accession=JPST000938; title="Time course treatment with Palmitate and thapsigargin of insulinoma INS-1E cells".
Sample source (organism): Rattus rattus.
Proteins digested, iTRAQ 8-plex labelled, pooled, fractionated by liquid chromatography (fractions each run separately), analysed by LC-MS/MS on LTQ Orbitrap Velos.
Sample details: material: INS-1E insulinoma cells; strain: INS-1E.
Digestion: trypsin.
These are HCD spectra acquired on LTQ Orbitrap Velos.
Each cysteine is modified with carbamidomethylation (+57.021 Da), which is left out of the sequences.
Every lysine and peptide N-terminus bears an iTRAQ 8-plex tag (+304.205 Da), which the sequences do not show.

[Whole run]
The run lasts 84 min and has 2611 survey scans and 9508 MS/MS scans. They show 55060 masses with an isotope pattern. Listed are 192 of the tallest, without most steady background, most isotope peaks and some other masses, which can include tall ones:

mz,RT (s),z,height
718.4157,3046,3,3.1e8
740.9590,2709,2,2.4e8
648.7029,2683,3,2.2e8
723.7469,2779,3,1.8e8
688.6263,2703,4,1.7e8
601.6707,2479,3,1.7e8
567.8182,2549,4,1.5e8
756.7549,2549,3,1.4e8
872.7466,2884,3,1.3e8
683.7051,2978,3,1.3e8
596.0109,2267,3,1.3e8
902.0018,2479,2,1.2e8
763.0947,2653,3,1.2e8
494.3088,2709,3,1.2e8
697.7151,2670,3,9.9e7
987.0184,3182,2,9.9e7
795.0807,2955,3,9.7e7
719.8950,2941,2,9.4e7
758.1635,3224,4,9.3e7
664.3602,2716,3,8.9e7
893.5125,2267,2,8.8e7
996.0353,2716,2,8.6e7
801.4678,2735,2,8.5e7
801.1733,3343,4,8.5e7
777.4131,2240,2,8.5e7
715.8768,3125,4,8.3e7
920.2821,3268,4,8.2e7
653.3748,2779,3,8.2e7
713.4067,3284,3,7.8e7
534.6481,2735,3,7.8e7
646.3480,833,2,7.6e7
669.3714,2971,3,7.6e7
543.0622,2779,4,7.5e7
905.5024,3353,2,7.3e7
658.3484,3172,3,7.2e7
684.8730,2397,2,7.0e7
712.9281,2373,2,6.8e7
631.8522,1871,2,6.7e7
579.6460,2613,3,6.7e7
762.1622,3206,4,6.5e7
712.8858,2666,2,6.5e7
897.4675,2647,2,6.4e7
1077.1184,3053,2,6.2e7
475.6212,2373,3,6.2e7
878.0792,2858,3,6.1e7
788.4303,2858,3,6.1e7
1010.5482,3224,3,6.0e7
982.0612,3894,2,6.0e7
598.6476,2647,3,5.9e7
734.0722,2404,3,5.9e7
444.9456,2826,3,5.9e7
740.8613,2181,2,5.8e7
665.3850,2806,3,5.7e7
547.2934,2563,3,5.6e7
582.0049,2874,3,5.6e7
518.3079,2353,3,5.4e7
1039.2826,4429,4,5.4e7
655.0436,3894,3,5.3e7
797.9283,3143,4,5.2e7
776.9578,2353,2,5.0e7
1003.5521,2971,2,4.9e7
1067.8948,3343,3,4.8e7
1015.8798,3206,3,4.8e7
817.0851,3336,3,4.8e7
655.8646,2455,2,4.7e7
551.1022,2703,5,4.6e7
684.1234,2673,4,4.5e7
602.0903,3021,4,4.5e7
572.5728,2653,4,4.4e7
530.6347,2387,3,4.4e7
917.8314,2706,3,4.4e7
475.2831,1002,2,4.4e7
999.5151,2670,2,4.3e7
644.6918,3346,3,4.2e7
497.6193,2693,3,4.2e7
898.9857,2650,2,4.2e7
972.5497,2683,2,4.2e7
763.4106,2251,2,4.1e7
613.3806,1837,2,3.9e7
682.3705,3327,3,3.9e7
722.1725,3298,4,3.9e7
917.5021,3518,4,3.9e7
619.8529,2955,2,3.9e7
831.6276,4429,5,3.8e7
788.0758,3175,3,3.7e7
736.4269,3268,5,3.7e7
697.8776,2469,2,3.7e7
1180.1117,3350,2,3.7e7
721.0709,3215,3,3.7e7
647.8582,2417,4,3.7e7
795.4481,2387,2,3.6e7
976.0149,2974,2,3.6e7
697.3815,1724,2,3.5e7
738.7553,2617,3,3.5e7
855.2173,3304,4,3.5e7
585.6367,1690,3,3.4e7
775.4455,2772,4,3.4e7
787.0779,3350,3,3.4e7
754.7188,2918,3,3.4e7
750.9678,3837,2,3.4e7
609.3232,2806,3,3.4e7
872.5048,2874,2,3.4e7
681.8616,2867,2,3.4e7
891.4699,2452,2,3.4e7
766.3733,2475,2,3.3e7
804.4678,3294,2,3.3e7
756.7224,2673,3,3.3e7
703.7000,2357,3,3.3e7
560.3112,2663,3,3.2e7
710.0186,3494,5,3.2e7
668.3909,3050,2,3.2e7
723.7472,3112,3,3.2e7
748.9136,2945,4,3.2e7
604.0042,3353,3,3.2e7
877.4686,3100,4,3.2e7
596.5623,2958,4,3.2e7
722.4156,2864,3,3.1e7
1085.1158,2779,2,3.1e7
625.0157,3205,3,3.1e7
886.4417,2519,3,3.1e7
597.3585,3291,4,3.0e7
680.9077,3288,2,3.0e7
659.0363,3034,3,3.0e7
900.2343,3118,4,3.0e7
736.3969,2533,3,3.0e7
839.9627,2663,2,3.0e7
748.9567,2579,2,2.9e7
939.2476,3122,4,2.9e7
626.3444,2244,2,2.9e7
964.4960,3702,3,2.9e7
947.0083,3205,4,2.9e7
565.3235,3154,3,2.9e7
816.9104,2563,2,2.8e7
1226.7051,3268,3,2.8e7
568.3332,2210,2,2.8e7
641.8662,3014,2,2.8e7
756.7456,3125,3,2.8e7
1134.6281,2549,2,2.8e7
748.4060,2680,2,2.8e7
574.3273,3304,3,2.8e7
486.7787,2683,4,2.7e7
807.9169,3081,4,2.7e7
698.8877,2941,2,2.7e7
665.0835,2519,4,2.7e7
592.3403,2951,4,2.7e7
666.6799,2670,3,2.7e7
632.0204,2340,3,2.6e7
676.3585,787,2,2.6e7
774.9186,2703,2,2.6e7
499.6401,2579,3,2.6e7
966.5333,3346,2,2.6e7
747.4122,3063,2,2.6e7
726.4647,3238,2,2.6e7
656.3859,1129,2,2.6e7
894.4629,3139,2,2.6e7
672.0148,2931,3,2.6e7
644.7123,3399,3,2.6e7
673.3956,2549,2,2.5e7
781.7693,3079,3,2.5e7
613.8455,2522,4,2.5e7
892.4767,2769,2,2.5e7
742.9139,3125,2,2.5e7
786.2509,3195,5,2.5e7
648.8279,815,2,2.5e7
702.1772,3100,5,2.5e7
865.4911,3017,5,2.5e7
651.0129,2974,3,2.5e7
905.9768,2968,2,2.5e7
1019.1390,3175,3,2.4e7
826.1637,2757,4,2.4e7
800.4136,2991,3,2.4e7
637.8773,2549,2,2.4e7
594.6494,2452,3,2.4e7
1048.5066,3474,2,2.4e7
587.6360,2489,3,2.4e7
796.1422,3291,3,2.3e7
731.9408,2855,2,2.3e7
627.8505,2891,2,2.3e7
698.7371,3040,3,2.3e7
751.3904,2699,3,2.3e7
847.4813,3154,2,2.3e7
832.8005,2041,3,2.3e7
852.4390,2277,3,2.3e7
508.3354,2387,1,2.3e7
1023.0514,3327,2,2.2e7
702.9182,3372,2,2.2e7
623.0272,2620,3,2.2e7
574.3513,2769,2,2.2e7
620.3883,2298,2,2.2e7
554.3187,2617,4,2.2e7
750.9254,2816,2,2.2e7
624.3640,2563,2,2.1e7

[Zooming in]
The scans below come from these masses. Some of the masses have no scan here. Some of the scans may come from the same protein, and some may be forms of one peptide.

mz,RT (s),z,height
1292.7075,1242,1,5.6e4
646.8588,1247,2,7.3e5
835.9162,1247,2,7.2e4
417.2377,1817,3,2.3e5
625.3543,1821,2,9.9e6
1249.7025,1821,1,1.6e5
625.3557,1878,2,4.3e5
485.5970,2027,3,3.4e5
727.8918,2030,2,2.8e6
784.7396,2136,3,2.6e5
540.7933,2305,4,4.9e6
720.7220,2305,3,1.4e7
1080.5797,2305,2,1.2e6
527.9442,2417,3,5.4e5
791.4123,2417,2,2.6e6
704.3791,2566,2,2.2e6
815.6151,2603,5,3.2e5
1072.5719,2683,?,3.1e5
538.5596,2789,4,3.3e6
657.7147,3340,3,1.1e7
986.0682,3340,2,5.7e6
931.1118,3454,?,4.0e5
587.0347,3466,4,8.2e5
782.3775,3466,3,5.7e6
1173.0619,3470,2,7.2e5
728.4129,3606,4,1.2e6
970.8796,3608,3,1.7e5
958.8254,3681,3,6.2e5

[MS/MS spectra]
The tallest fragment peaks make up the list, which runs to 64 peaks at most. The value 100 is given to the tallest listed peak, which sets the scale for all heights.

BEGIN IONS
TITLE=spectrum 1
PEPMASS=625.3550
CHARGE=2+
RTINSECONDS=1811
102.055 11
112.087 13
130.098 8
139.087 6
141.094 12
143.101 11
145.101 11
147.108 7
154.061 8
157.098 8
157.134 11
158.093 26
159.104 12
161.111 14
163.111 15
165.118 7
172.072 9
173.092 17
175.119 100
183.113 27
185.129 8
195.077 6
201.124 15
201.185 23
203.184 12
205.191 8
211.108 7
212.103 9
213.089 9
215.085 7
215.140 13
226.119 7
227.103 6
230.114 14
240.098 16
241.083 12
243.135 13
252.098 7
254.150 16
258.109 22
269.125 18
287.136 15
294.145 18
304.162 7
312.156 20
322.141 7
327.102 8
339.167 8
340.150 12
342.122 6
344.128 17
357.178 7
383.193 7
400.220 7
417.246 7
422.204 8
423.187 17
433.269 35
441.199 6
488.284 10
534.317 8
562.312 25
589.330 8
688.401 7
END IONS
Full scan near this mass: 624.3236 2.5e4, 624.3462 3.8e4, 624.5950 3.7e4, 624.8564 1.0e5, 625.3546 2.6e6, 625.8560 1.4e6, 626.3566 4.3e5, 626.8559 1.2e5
Peptide matches:
#1 QEVTALER | 0.99
Marked peaks: 175.119 y1; 304.162 y2; 417.246 y3; 488.284 y4; 589.330 y5; 688.401 y6; 433.269 b1; 562.312 b2; 158.093 y1-NH3; 287.136 y2-NH3; 400.220 y3-NH3; 534.317 a2; 102.055 imm(E); 112.087 imm(R-NH3)

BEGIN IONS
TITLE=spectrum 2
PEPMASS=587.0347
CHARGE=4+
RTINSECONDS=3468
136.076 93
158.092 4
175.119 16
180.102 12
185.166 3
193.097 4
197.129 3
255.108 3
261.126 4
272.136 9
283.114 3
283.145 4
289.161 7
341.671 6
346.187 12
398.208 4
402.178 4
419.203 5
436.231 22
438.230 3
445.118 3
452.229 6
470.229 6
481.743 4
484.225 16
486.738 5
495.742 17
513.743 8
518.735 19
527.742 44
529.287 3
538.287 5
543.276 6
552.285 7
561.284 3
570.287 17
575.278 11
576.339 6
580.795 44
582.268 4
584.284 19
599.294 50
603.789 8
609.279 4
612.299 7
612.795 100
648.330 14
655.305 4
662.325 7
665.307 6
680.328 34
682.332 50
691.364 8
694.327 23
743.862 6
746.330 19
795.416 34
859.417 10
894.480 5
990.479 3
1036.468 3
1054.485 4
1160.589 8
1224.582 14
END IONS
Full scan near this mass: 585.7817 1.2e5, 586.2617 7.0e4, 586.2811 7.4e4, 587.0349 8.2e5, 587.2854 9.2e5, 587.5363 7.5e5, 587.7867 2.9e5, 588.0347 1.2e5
Peptide matches:
#1 RDDM(ox)ESLGYVLM(ox)YFNR | 0.99
Marked peaks: 175.119 y1; 289.161 y2; 436.231 y3; 599.294 y4; 746.330 y5; 859.417 y6; 576.339 b2; 691.364 b3; 346.187 b3^2; 484.225 b5^2; 1054.485 b6; 527.742 b6^2; 584.284 b7^2; 1224.582 b8; 612.795 b8^2; 694.327 b9^2; 743.862 b10^2; 158.092 y1-NH3; 272.136 y2-NH3; 419.203 y3-NH3; 582.268 y4-NH3; 682.332 y5-CH4SO; 795.416 y6-CH4SO; 894.480 y7-CH4SO; 990.479 b6-CH4SO; 1036.468 b6-H2O; 518.735 b6-H2O^2; 575.278 b7-H2O^2; 1160.589 b8-CH4SO; 603.789 b8-H2O^2; 261.126 int(LM(ox)); 136.076 imm(Y)

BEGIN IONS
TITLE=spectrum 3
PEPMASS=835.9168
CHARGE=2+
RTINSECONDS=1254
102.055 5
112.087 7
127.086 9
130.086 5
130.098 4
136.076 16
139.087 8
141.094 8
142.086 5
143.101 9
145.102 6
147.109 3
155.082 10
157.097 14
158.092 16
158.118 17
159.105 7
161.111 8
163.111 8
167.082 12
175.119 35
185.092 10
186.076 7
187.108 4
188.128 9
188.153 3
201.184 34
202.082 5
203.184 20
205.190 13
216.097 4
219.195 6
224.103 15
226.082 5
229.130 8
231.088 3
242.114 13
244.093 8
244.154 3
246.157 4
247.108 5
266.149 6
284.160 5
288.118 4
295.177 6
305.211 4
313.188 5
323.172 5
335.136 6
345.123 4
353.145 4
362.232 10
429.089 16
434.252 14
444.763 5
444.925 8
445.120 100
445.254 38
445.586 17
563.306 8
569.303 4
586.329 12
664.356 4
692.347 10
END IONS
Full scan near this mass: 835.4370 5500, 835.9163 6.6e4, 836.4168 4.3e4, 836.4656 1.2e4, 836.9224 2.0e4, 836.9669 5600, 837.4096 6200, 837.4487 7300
Peptide matches:
#1 GSNEYTEGPSVAR | 0.99
Marked peaks: 175.119 y1; 246.157 y2; 586.329 y6; 362.232 b1; 563.306 b3; 692.347 b4; 158.092 y1-NH3; 229.130 y2-NH3; 569.303 y6-NH3; 664.356 a4; 102.055 imm(E); 112.087 imm(R-NH3); 136.076 imm(Y); 305.211 intact tag

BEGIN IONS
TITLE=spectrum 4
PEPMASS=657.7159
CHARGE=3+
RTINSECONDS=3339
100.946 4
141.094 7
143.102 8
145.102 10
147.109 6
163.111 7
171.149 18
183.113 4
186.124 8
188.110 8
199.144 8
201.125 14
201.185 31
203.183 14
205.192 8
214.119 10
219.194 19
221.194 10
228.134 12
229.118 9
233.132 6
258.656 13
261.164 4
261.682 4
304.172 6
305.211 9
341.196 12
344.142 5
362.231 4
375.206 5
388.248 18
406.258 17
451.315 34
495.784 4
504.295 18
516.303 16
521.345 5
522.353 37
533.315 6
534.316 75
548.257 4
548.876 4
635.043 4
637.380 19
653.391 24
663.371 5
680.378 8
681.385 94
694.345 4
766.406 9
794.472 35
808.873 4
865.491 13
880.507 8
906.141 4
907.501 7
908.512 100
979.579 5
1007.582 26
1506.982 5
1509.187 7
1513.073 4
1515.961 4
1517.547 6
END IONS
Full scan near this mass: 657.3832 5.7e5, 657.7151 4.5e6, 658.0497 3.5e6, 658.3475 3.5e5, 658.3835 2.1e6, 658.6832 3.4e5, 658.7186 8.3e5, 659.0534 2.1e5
Peptide matches:
#1 TQFLNVVVEDAK | 0.99
Marked peaks: 451.315 y1; 522.353 y2; 261.682 y2^2; 637.380 y3; 865.491 y5; 406.258 b1; 534.316 b2; 681.385 b3; 794.472 b4; 908.512 b5; 1007.582 b6; 375.206 y4-NH3^2; 516.303 b2-H2O; 663.371 b3-H2O; 653.391 a3; 880.507 a5; 979.579 a6; 171.149 int(VV-CO); 186.124 int(NV-CO); 199.144 int(VV); 201.125 int(VE-CO); 214.119 int(NV); 228.134 int(LN); 229.118 int(VE); 261.164 int(FL); 344.142 int(VED); 305.211 intact tag

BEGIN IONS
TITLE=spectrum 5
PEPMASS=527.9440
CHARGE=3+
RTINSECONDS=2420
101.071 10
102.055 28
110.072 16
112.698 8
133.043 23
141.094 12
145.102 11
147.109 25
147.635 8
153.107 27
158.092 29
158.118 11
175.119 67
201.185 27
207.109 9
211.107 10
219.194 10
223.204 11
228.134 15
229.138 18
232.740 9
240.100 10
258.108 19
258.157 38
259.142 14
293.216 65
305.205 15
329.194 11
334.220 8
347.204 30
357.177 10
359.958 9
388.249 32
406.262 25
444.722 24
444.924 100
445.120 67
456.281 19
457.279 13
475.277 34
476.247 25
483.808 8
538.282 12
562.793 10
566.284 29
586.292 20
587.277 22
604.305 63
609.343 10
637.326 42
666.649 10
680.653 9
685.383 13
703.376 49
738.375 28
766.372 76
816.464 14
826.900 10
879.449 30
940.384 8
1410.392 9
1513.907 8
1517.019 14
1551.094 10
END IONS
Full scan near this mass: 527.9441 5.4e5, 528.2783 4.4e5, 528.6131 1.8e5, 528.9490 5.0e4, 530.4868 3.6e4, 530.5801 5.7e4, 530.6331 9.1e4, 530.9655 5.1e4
Peptide matches:
#1 TCAELVQEATR | 0.99
Marked peaks: 175.119 y1; 347.204 y3; 476.247 y4; 604.305 y5; 703.376 y6; 816.464 y7; 406.262 b1; 566.284 b2; 637.326 b3; 766.372 b4; 879.449 b5; 158.092 y1-NH3; 258.157 y2-H2O; 259.142 y2-NH3; 329.194 y3-H2O; 586.292 y5-H2O; 587.277 y5-NH3; 609.343 a3; 738.375 a4; 228.134 int(VQ); 240.100 int(QE-H2O); 258.108 int(QE); 357.177 int(VQE); 101.071 imm(Q); 102.055 imm(E); 133.043 imm(C(cam))

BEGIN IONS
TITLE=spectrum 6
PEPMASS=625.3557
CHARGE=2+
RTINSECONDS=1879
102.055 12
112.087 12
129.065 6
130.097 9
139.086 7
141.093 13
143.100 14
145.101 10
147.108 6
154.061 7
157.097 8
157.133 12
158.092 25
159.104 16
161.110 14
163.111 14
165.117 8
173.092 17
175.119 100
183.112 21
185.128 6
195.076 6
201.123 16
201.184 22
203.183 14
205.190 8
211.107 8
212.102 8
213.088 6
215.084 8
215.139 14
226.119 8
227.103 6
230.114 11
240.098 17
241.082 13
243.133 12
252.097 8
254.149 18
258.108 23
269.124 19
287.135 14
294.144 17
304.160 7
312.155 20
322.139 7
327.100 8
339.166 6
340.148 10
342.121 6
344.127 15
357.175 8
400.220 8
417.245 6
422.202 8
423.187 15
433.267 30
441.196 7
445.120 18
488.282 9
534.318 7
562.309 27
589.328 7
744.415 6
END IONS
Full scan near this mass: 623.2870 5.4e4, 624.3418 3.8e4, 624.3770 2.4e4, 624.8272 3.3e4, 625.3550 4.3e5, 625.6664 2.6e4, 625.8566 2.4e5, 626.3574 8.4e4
The same precursor as scan 1. Shared peaks include that scan's b1, b2, y1, y2, y3, y4 and y5.
Peptide matches:
#1 QEVTALER | 0.99
Marked peaks: 175.119 y1; 304.160 y2; 417.245 y3; 488.282 y4; 589.328 y5; 433.267 b1; 562.309 b2; 158.092 y1-NH3; 287.135 y2-NH3; 400.220 y3-NH3; 744.415 b4-H2O; 534.318 a2; 102.055 imm(E); 112.087 imm(R-NH3)

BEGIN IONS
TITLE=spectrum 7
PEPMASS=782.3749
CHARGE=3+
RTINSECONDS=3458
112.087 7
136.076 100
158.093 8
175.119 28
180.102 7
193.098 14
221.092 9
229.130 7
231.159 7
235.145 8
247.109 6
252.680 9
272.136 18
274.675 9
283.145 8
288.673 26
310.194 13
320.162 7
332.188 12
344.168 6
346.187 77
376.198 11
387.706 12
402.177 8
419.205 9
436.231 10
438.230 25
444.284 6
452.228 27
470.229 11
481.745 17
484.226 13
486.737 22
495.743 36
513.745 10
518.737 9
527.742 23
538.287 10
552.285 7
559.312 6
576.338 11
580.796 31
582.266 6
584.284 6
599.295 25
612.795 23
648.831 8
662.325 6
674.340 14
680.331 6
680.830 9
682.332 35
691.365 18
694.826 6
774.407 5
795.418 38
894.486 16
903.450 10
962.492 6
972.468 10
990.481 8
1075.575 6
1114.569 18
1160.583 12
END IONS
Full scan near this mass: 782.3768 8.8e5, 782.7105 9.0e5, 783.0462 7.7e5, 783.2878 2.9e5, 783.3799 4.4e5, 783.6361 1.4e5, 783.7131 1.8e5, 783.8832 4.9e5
Same neutral mass as scan 2, in a different charge state and at about the same time. Recurring here: scan 2's b3^2, b5^2, b6^2, b7^2, b8^2, y1, y3 and y4.
Peptide matches:
#1 RDDM(ox)ESLGYVLM(ox)YFNR | 0.99
Marked peaks: 175.119 y1; 436.231 y3; 599.295 y4; 231.159 b1^2; 576.338 b2; 288.673 b2^2; 691.365 b3; 346.187 b3^2; 484.226 b5^2; 527.742 b6^2; 584.284 b7^2; 612.795 b8^2; 158.093 y1-NH3; 272.136 y2-NH3; 419.205 y3-NH3; 582.266 y4-NH3; 682.332 y5-CH4SO; 795.418 y6-CH4SO; 894.486 y7-CH4SO; 1114.569 y9-CH4SO; 680.830 y11-H2O^2; 559.312 b2-NH3; 674.340 b3-NH3; 774.407 b4-CH4SO; 903.450 b5-CH4SO; 990.481 b6-CH4SO; 518.737 b6-H2O^2; 1160.583 b8-CH4SO; 193.098 int(GY-CO); 221.092 int(GY); 320.162 int(GYV); 112.087 imm(R-NH3); 136.076 imm(Y)

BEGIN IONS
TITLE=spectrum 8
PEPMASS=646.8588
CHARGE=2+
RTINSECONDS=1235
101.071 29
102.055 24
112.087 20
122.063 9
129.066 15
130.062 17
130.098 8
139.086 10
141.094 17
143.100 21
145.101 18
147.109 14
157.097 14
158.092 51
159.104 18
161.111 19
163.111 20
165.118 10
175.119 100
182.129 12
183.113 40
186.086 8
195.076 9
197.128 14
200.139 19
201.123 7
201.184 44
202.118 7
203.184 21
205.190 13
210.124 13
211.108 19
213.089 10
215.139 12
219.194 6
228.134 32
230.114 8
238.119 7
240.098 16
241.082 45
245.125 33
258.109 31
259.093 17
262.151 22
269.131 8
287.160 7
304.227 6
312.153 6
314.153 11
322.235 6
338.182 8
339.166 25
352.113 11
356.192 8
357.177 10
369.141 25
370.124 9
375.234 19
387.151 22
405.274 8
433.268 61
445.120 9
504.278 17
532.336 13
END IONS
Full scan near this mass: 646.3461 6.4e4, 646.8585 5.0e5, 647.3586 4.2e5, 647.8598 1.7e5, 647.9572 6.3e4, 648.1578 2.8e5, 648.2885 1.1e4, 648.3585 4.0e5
Peptide matches:
#1 QVQEEISR | 0.99
Marked peaks: 175.119 y1; 262.151 y2; 375.234 y3; 504.278 y4; 433.268 b1; 532.336 b2; 158.092 y1-NH3; 245.125 y2-NH3; 405.274 a1; 339.166 int(VQE-H2O); 357.177 int(VQE); 369.141 int(QEE-H2O); 387.151 int(QEE); 101.071 imm(Q); 102.055 imm(E); 112.087 imm(R-NH3)

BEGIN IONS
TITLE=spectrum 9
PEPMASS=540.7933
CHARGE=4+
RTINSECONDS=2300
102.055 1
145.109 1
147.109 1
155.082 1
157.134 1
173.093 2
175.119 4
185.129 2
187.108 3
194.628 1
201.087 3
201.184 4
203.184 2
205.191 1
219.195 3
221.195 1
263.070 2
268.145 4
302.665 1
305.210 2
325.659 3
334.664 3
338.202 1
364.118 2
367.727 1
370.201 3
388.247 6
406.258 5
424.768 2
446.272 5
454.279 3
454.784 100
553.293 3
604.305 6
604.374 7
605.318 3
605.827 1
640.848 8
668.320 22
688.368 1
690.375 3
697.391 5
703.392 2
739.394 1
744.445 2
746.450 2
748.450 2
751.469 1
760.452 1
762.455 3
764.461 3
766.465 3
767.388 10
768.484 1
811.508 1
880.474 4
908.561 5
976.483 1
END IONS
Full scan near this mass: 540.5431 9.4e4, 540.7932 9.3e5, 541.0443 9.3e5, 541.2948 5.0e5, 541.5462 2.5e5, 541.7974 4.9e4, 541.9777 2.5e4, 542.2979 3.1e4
Peptide matches:
#1 TM(ox)DVIAEGDPGFKR | 0.99
Marked peaks: 175.119 y1; 811.508 y4; 908.561 y5; 454.784 y5^2; 640.848 y9^2; 697.391 y10^2; 406.258 b1; 553.293 b2; 668.320 b3; 767.388 b4; 880.474 b5; 446.272 y5-NH3^2; 703.392 b4-CH4SO; 739.394 a4; 155.082 int(PG); 157.134 int(IA-CO); 173.093 int(AE-CO); 185.129 int(IA); 201.087 int(AE); 263.070 int(M(ox)D); 102.055 imm(E); 305.210 intact tag

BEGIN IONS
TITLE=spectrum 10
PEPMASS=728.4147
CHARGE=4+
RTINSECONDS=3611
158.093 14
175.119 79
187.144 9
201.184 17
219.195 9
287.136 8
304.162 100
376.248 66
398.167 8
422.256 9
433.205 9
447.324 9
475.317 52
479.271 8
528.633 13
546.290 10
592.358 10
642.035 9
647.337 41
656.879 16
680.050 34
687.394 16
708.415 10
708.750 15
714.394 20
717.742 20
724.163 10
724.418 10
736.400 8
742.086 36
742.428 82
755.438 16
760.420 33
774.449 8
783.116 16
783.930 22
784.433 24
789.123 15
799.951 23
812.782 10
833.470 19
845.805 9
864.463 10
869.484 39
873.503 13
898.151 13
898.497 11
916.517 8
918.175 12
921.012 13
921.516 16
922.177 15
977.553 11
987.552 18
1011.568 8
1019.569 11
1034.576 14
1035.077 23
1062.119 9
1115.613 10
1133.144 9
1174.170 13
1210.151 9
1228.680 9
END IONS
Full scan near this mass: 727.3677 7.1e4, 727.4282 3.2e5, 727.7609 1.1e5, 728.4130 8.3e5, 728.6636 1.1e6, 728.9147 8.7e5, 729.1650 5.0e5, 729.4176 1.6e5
Peptide matches:
#1 AVPDRNLLEDRVLQNLLTIEER | 0.99
Marked peaks: 175.119 y1; 304.162 y2; 433.205 y3; 546.290 y4; 647.337 y5; 760.420 y6; 873.503 y7; 987.552 y8; 1115.613 y9; 1228.680 y10; 742.428 y12^2; 799.951 y13^2; 864.463 y14^2; 921.012 y15^2; 977.553 y16^2; 1034.576 y17^2; 742.086 y18^3; 812.782 y20^3; 845.805 y21^3; 376.248 b1; 475.317 b2; 687.394 b4; 422.256 b5^2; 479.271 b6^2; 592.358 b8^2; 656.879 b9^2; 714.394 b10^2; 528.633 b11^3; 642.035 b14^3; 1019.569 b15^2; 680.050 b15^3; 717.742 b16^3; 755.438 b17^3; 789.123 b18^3; 158.093 y1-NH3; 287.136 y2-NH3; 1210.151 y20-NH3^2; 783.930 b11-NH3^2; 833.470 b12-NH3^2; 1174.170 b18-H2O^2; 447.324 a2; 724.163 precursor-NH3^4; 724.418 precursor-NH3^4 isotope; 784.433 b11-NH3^2 isotope; 921.516 y15^2 isotope; 1035.077 y17^2 isotope

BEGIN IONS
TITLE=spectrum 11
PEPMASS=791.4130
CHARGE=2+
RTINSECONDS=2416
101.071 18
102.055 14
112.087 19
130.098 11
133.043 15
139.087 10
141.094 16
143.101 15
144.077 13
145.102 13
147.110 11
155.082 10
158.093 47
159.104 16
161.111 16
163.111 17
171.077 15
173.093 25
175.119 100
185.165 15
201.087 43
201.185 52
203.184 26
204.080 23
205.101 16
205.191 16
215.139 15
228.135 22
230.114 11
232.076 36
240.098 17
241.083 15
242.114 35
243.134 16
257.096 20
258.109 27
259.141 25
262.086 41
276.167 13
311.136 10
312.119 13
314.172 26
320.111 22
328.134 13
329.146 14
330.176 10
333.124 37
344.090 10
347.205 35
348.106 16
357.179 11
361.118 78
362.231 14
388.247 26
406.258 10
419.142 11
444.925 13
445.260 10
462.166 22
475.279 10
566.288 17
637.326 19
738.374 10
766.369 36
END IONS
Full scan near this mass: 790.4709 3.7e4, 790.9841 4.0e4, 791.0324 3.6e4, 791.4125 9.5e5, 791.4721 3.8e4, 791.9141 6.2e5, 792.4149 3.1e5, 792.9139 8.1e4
Same neutral mass as scan 5, in a different charge state and at about the same time. The peaks in common include that scan's b1, b2, b3, b4, y1 and y3.
Peptide matches:
#1 TCAELVQEATR | 0.99
Marked peaks: 175.119 y1; 276.167 y2; 347.205 y3; 406.258 b1; 566.288 b2; 637.326 b3; 766.369 b4; 158.093 y1-NH3; 259.141 y2-NH3; 330.176 y3-NH3; 738.374 a4; 311.136 int(QEA-H2O); 314.172 int(AEL); 329.146 int(QEA); 357.179 int(VQE); 361.118 int(CAE); 101.071 imm(Q); 102.055 imm(E); 112.087 imm(R-NH3); 133.043 imm(C(cam))

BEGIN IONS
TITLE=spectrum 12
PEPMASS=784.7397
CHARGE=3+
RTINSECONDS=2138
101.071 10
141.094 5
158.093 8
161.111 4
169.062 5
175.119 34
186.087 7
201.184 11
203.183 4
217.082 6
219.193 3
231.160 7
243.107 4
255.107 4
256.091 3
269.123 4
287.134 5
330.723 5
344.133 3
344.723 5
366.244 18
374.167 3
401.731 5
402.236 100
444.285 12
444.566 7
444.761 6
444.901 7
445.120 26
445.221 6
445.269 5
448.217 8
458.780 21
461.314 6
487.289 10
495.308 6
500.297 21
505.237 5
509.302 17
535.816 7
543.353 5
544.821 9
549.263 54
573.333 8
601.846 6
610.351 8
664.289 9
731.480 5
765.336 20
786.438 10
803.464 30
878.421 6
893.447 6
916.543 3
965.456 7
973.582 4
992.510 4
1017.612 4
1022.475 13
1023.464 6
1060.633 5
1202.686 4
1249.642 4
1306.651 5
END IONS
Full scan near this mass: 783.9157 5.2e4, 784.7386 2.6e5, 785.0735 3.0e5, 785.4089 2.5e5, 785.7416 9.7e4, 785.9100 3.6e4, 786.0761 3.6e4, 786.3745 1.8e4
Peptide matches:
#1 RVQDLTAGGQGSLTDTGSER | 0.99
Marked peaks: 175.119 y1; 448.217 y4; 549.263 y5; 664.289 y6; 765.336 y7; 878.421 y8; 965.456 y9; 1022.475 y10; 461.314 b1; 231.160 b1^2; 344.723 b3^2; 803.464 b4; 402.236 b4^2; 916.543 b5; 458.780 b5^2; 1017.612 b6; 509.302 b6^2; 544.821 b7^2; 573.333 b8^2; 1202.686 b9; 601.846 b9^2; 158.093 y1-NH3; 287.134 y2-NH3; 374.167 y3-NH3; 543.353 b2-NH3; 786.438 b4-NH3; 500.297 b6-H2O^2; 535.816 b7-H2O^2; 186.087 int(GQ); 217.082 int(TD); 243.107 int(GGQ); 101.071 imm(Q); 1023.464 y10 isotope

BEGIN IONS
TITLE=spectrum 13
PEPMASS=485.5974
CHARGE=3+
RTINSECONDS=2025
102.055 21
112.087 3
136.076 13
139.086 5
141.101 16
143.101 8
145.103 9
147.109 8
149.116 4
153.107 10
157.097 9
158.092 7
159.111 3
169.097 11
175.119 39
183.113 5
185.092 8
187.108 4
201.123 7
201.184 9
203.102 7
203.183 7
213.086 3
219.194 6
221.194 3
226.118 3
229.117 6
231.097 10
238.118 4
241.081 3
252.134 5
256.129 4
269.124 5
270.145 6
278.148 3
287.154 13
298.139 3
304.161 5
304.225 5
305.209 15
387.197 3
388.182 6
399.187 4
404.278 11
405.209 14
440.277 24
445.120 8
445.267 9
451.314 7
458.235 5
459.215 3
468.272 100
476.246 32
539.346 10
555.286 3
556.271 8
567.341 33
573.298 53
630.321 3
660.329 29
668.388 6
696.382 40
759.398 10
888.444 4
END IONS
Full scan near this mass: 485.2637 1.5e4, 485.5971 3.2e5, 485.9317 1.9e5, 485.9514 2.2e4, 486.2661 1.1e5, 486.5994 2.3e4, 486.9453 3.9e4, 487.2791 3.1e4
Peptide matches:
#1 YVEVSPATER | 0.99
Marked peaks: 175.119 y1; 304.161 y2; 405.209 y3; 476.246 y4; 573.298 y5; 287.154 y5^2; 660.329 y6; 759.398 y7; 888.444 y8; 468.272 b1; 567.341 b2; 696.382 b3; 158.092 y1-NH3; 387.197 y3-H2O; 388.182 y3-NH3; 458.235 y4-H2O; 459.215 y4-NH3; 555.286 y5-H2O; 556.271 y5-NH3; 278.148 y5-H2O^2; 440.277 a1; 539.346 a2; 668.388 a3; 141.101 int(PA-CO); 157.097 int(SP-CO); 159.111 int(VS-CO); 169.097 int(PA); 185.092 int(SP); 187.108 int(VS); 201.123 int(VE-CO); 203.102 int(TE-CO); 213.086 int(TE-H2O); 229.117 int(VE); 231.097 int(TE); 238.118 int(SPA-H2O); 252.134 int(PAT-H2O); 256.129 int(SPA); 270.145 int(PAT); 399.187 int(PATE); 102.055 imm(E); 112.087 imm(R-NH3); 136.076 imm(Y); 305.209 intact tag

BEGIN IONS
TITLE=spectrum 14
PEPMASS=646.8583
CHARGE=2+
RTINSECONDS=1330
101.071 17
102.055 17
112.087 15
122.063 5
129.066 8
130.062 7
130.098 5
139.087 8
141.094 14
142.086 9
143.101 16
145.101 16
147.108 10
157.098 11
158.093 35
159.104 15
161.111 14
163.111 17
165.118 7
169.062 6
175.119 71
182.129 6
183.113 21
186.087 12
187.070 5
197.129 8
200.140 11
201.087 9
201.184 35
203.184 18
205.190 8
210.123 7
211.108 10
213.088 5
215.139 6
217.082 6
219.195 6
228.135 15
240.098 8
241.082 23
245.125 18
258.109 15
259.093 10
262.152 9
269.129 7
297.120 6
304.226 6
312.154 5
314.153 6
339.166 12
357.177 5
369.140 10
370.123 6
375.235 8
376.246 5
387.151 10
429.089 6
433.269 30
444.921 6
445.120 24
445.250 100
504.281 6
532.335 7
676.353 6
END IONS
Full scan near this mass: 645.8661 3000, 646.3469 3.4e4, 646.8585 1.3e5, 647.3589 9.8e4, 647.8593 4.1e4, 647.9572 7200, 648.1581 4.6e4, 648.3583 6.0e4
Same precursor as scan 8, but 2 min later. The peaks in common include that scan's b1, b2, y1, y2, y3 and y4.
Peptide matches:
#1 QVQEEISR | 0.99
Marked peaks: 175.119 y1; 262.152 y2; 375.235 y3; 504.281 y4; 433.269 b1; 532.335 b2; 158.093 y1-NH3; 245.125 y2-NH3; 339.166 int(VQE-H2O); 357.177 int(VQE); 369.140 int(QEE-H2O); 387.151 int(QEE); 101.071 imm(Q); 102.055 imm(E); 112.087 imm(R-NH3)

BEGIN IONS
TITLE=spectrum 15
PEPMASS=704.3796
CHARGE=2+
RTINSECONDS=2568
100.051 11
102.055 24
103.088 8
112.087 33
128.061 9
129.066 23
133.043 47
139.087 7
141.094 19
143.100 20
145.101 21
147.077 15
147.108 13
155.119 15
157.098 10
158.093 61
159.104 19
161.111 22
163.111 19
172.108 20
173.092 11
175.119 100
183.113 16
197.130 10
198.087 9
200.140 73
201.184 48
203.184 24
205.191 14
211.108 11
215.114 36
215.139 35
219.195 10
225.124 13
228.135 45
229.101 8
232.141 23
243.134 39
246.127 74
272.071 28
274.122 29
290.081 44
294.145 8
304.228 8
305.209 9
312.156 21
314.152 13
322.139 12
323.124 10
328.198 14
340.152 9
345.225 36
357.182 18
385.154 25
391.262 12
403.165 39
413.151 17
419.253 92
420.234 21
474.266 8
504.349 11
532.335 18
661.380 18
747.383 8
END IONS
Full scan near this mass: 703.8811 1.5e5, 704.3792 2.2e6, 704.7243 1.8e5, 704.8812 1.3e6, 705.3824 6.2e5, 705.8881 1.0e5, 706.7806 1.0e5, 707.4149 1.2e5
Peptide matches:
#1 NIECIELGR | 0.99
Marked peaks: 175.119 y1; 232.141 y2; 345.225 y3; 474.266 y4; 747.383 y6; 419.253 b1; 532.335 b2; 661.380 b3; 158.093 y1-NH3; 215.114 y2-NH3; 328.198 y3-NH3; 391.262 a1; 504.349 a2; 385.154 int(IEC-H2O); 403.165 int(IEC); 102.055 imm(E); 112.087 imm(R-NH3); 133.043 imm(C(cam)); 305.209 intact tag

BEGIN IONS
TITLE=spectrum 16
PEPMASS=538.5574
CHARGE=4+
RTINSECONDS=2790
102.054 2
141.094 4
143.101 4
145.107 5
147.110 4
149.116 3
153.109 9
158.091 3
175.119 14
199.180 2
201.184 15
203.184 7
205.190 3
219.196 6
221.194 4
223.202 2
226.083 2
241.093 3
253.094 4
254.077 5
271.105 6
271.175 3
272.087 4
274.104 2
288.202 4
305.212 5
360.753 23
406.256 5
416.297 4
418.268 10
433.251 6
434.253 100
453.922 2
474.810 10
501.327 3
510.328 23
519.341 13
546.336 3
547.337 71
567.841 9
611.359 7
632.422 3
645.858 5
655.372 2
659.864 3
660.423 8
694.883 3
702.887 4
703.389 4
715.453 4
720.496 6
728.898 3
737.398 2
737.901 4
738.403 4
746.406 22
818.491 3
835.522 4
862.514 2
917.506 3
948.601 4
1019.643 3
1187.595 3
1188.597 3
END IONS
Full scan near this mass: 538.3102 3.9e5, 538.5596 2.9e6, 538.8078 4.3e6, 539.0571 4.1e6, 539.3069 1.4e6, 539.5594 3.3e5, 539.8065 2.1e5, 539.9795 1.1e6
Peptide matches:
#1 LELTELEAIREDFLR | 0.50
Marked peaks: 175.119 y1; 288.202 y2; 547.337 b2; 660.423 b3; 158.091 y1-NH3; 271.175 y2-NH3; 737.398 y12-H2O^2; 519.341 a2; 632.422 a3; 102.054 imm(E); 305.212 intact tag; 737.901 y12-H2O^2 isotope; 738.403 y12-H2O^2 2nd isotope

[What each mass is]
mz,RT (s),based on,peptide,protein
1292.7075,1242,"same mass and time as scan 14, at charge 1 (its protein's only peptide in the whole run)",QVQEEISR,Nup58 (rests on one peptide)
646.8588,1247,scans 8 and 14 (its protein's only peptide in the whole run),QVQEEISR,Nup58 (rests on one peptide)
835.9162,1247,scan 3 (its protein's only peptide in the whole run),GSNEYTEGPSVAR,Spry1 (rests on one peptide)
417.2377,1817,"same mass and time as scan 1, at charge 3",QEVTALER,Fam114a2
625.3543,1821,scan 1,QEVTALER,Fam114a2
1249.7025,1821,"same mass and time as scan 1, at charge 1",QEVTALER,Fam114a2
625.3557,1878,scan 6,QEVTALER,Fam114a2
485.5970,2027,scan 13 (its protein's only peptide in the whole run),YVEVSPATER,Rbm12 (rests on one peptide)
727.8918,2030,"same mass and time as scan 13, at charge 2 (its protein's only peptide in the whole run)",YVEVSPATER,Rbm12 (rests on one peptide)
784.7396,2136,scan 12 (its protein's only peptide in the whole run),RVQDLTAGGQGSLTDTGSER,Txlna (rests on one peptide)
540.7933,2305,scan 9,TM(ox)DVIAEGDPGFKR,Fam114a2
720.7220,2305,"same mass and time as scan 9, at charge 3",TM(ox)DVIAEGDPGFKR,Fam114a2
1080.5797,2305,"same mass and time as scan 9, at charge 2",TM(ox)DVIAEGDPGFKR,Fam114a2
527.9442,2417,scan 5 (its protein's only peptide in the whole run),TCAELVQEATR,Nit1 (rests on one peptide)
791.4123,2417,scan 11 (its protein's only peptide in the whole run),TCAELVQEATR,Nit1 (rests on one peptide)
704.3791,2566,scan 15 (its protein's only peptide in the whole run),NIECIELGR,Kat5 (rests on one peptide)
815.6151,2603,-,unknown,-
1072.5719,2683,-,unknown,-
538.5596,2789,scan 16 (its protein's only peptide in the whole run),LELTELEAIREDFLR (uncertain),"Tbc1d2b, if the peptide is right (rests on one peptide)"
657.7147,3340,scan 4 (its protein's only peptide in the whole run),TQFLNVVVEDAK,Ifi47 (rests on one peptide)
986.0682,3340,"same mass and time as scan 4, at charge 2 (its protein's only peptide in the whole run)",TQFLNVVVEDAK,Ifi47 (rests on one peptide)
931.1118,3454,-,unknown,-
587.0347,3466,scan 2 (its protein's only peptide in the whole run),RDDM(ox)ESLGYVLM(ox)YFNR,Csnk1a1 (rests on one peptide)
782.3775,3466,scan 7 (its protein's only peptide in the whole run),RDDM(ox)ESLGYVLM(ox)YFNR,Csnk1a1 (rests on one peptide)
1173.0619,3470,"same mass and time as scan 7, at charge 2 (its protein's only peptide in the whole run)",RDDM(ox)ESLGYVLM(ox)YFNR,Csnk1a1 (rests on one peptide)
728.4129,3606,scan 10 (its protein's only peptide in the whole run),AVPDRNLLEDRVLQNLLTIEER,Ccnd2 (rests on one peptide)
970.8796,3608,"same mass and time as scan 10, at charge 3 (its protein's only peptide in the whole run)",AVPDRNLLEDRVLQNLLTIEER,Ccnd2 (rests on one peptide)
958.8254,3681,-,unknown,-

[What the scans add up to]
- Scans 1, 6 and 9: 2 peptides of Family with sequence similarity 114, member A2 (Fam114a2, A0ABK0LAK6, Rattus norvegicus). These scans cover residues 182-195 and 404-411 of its 499 residues.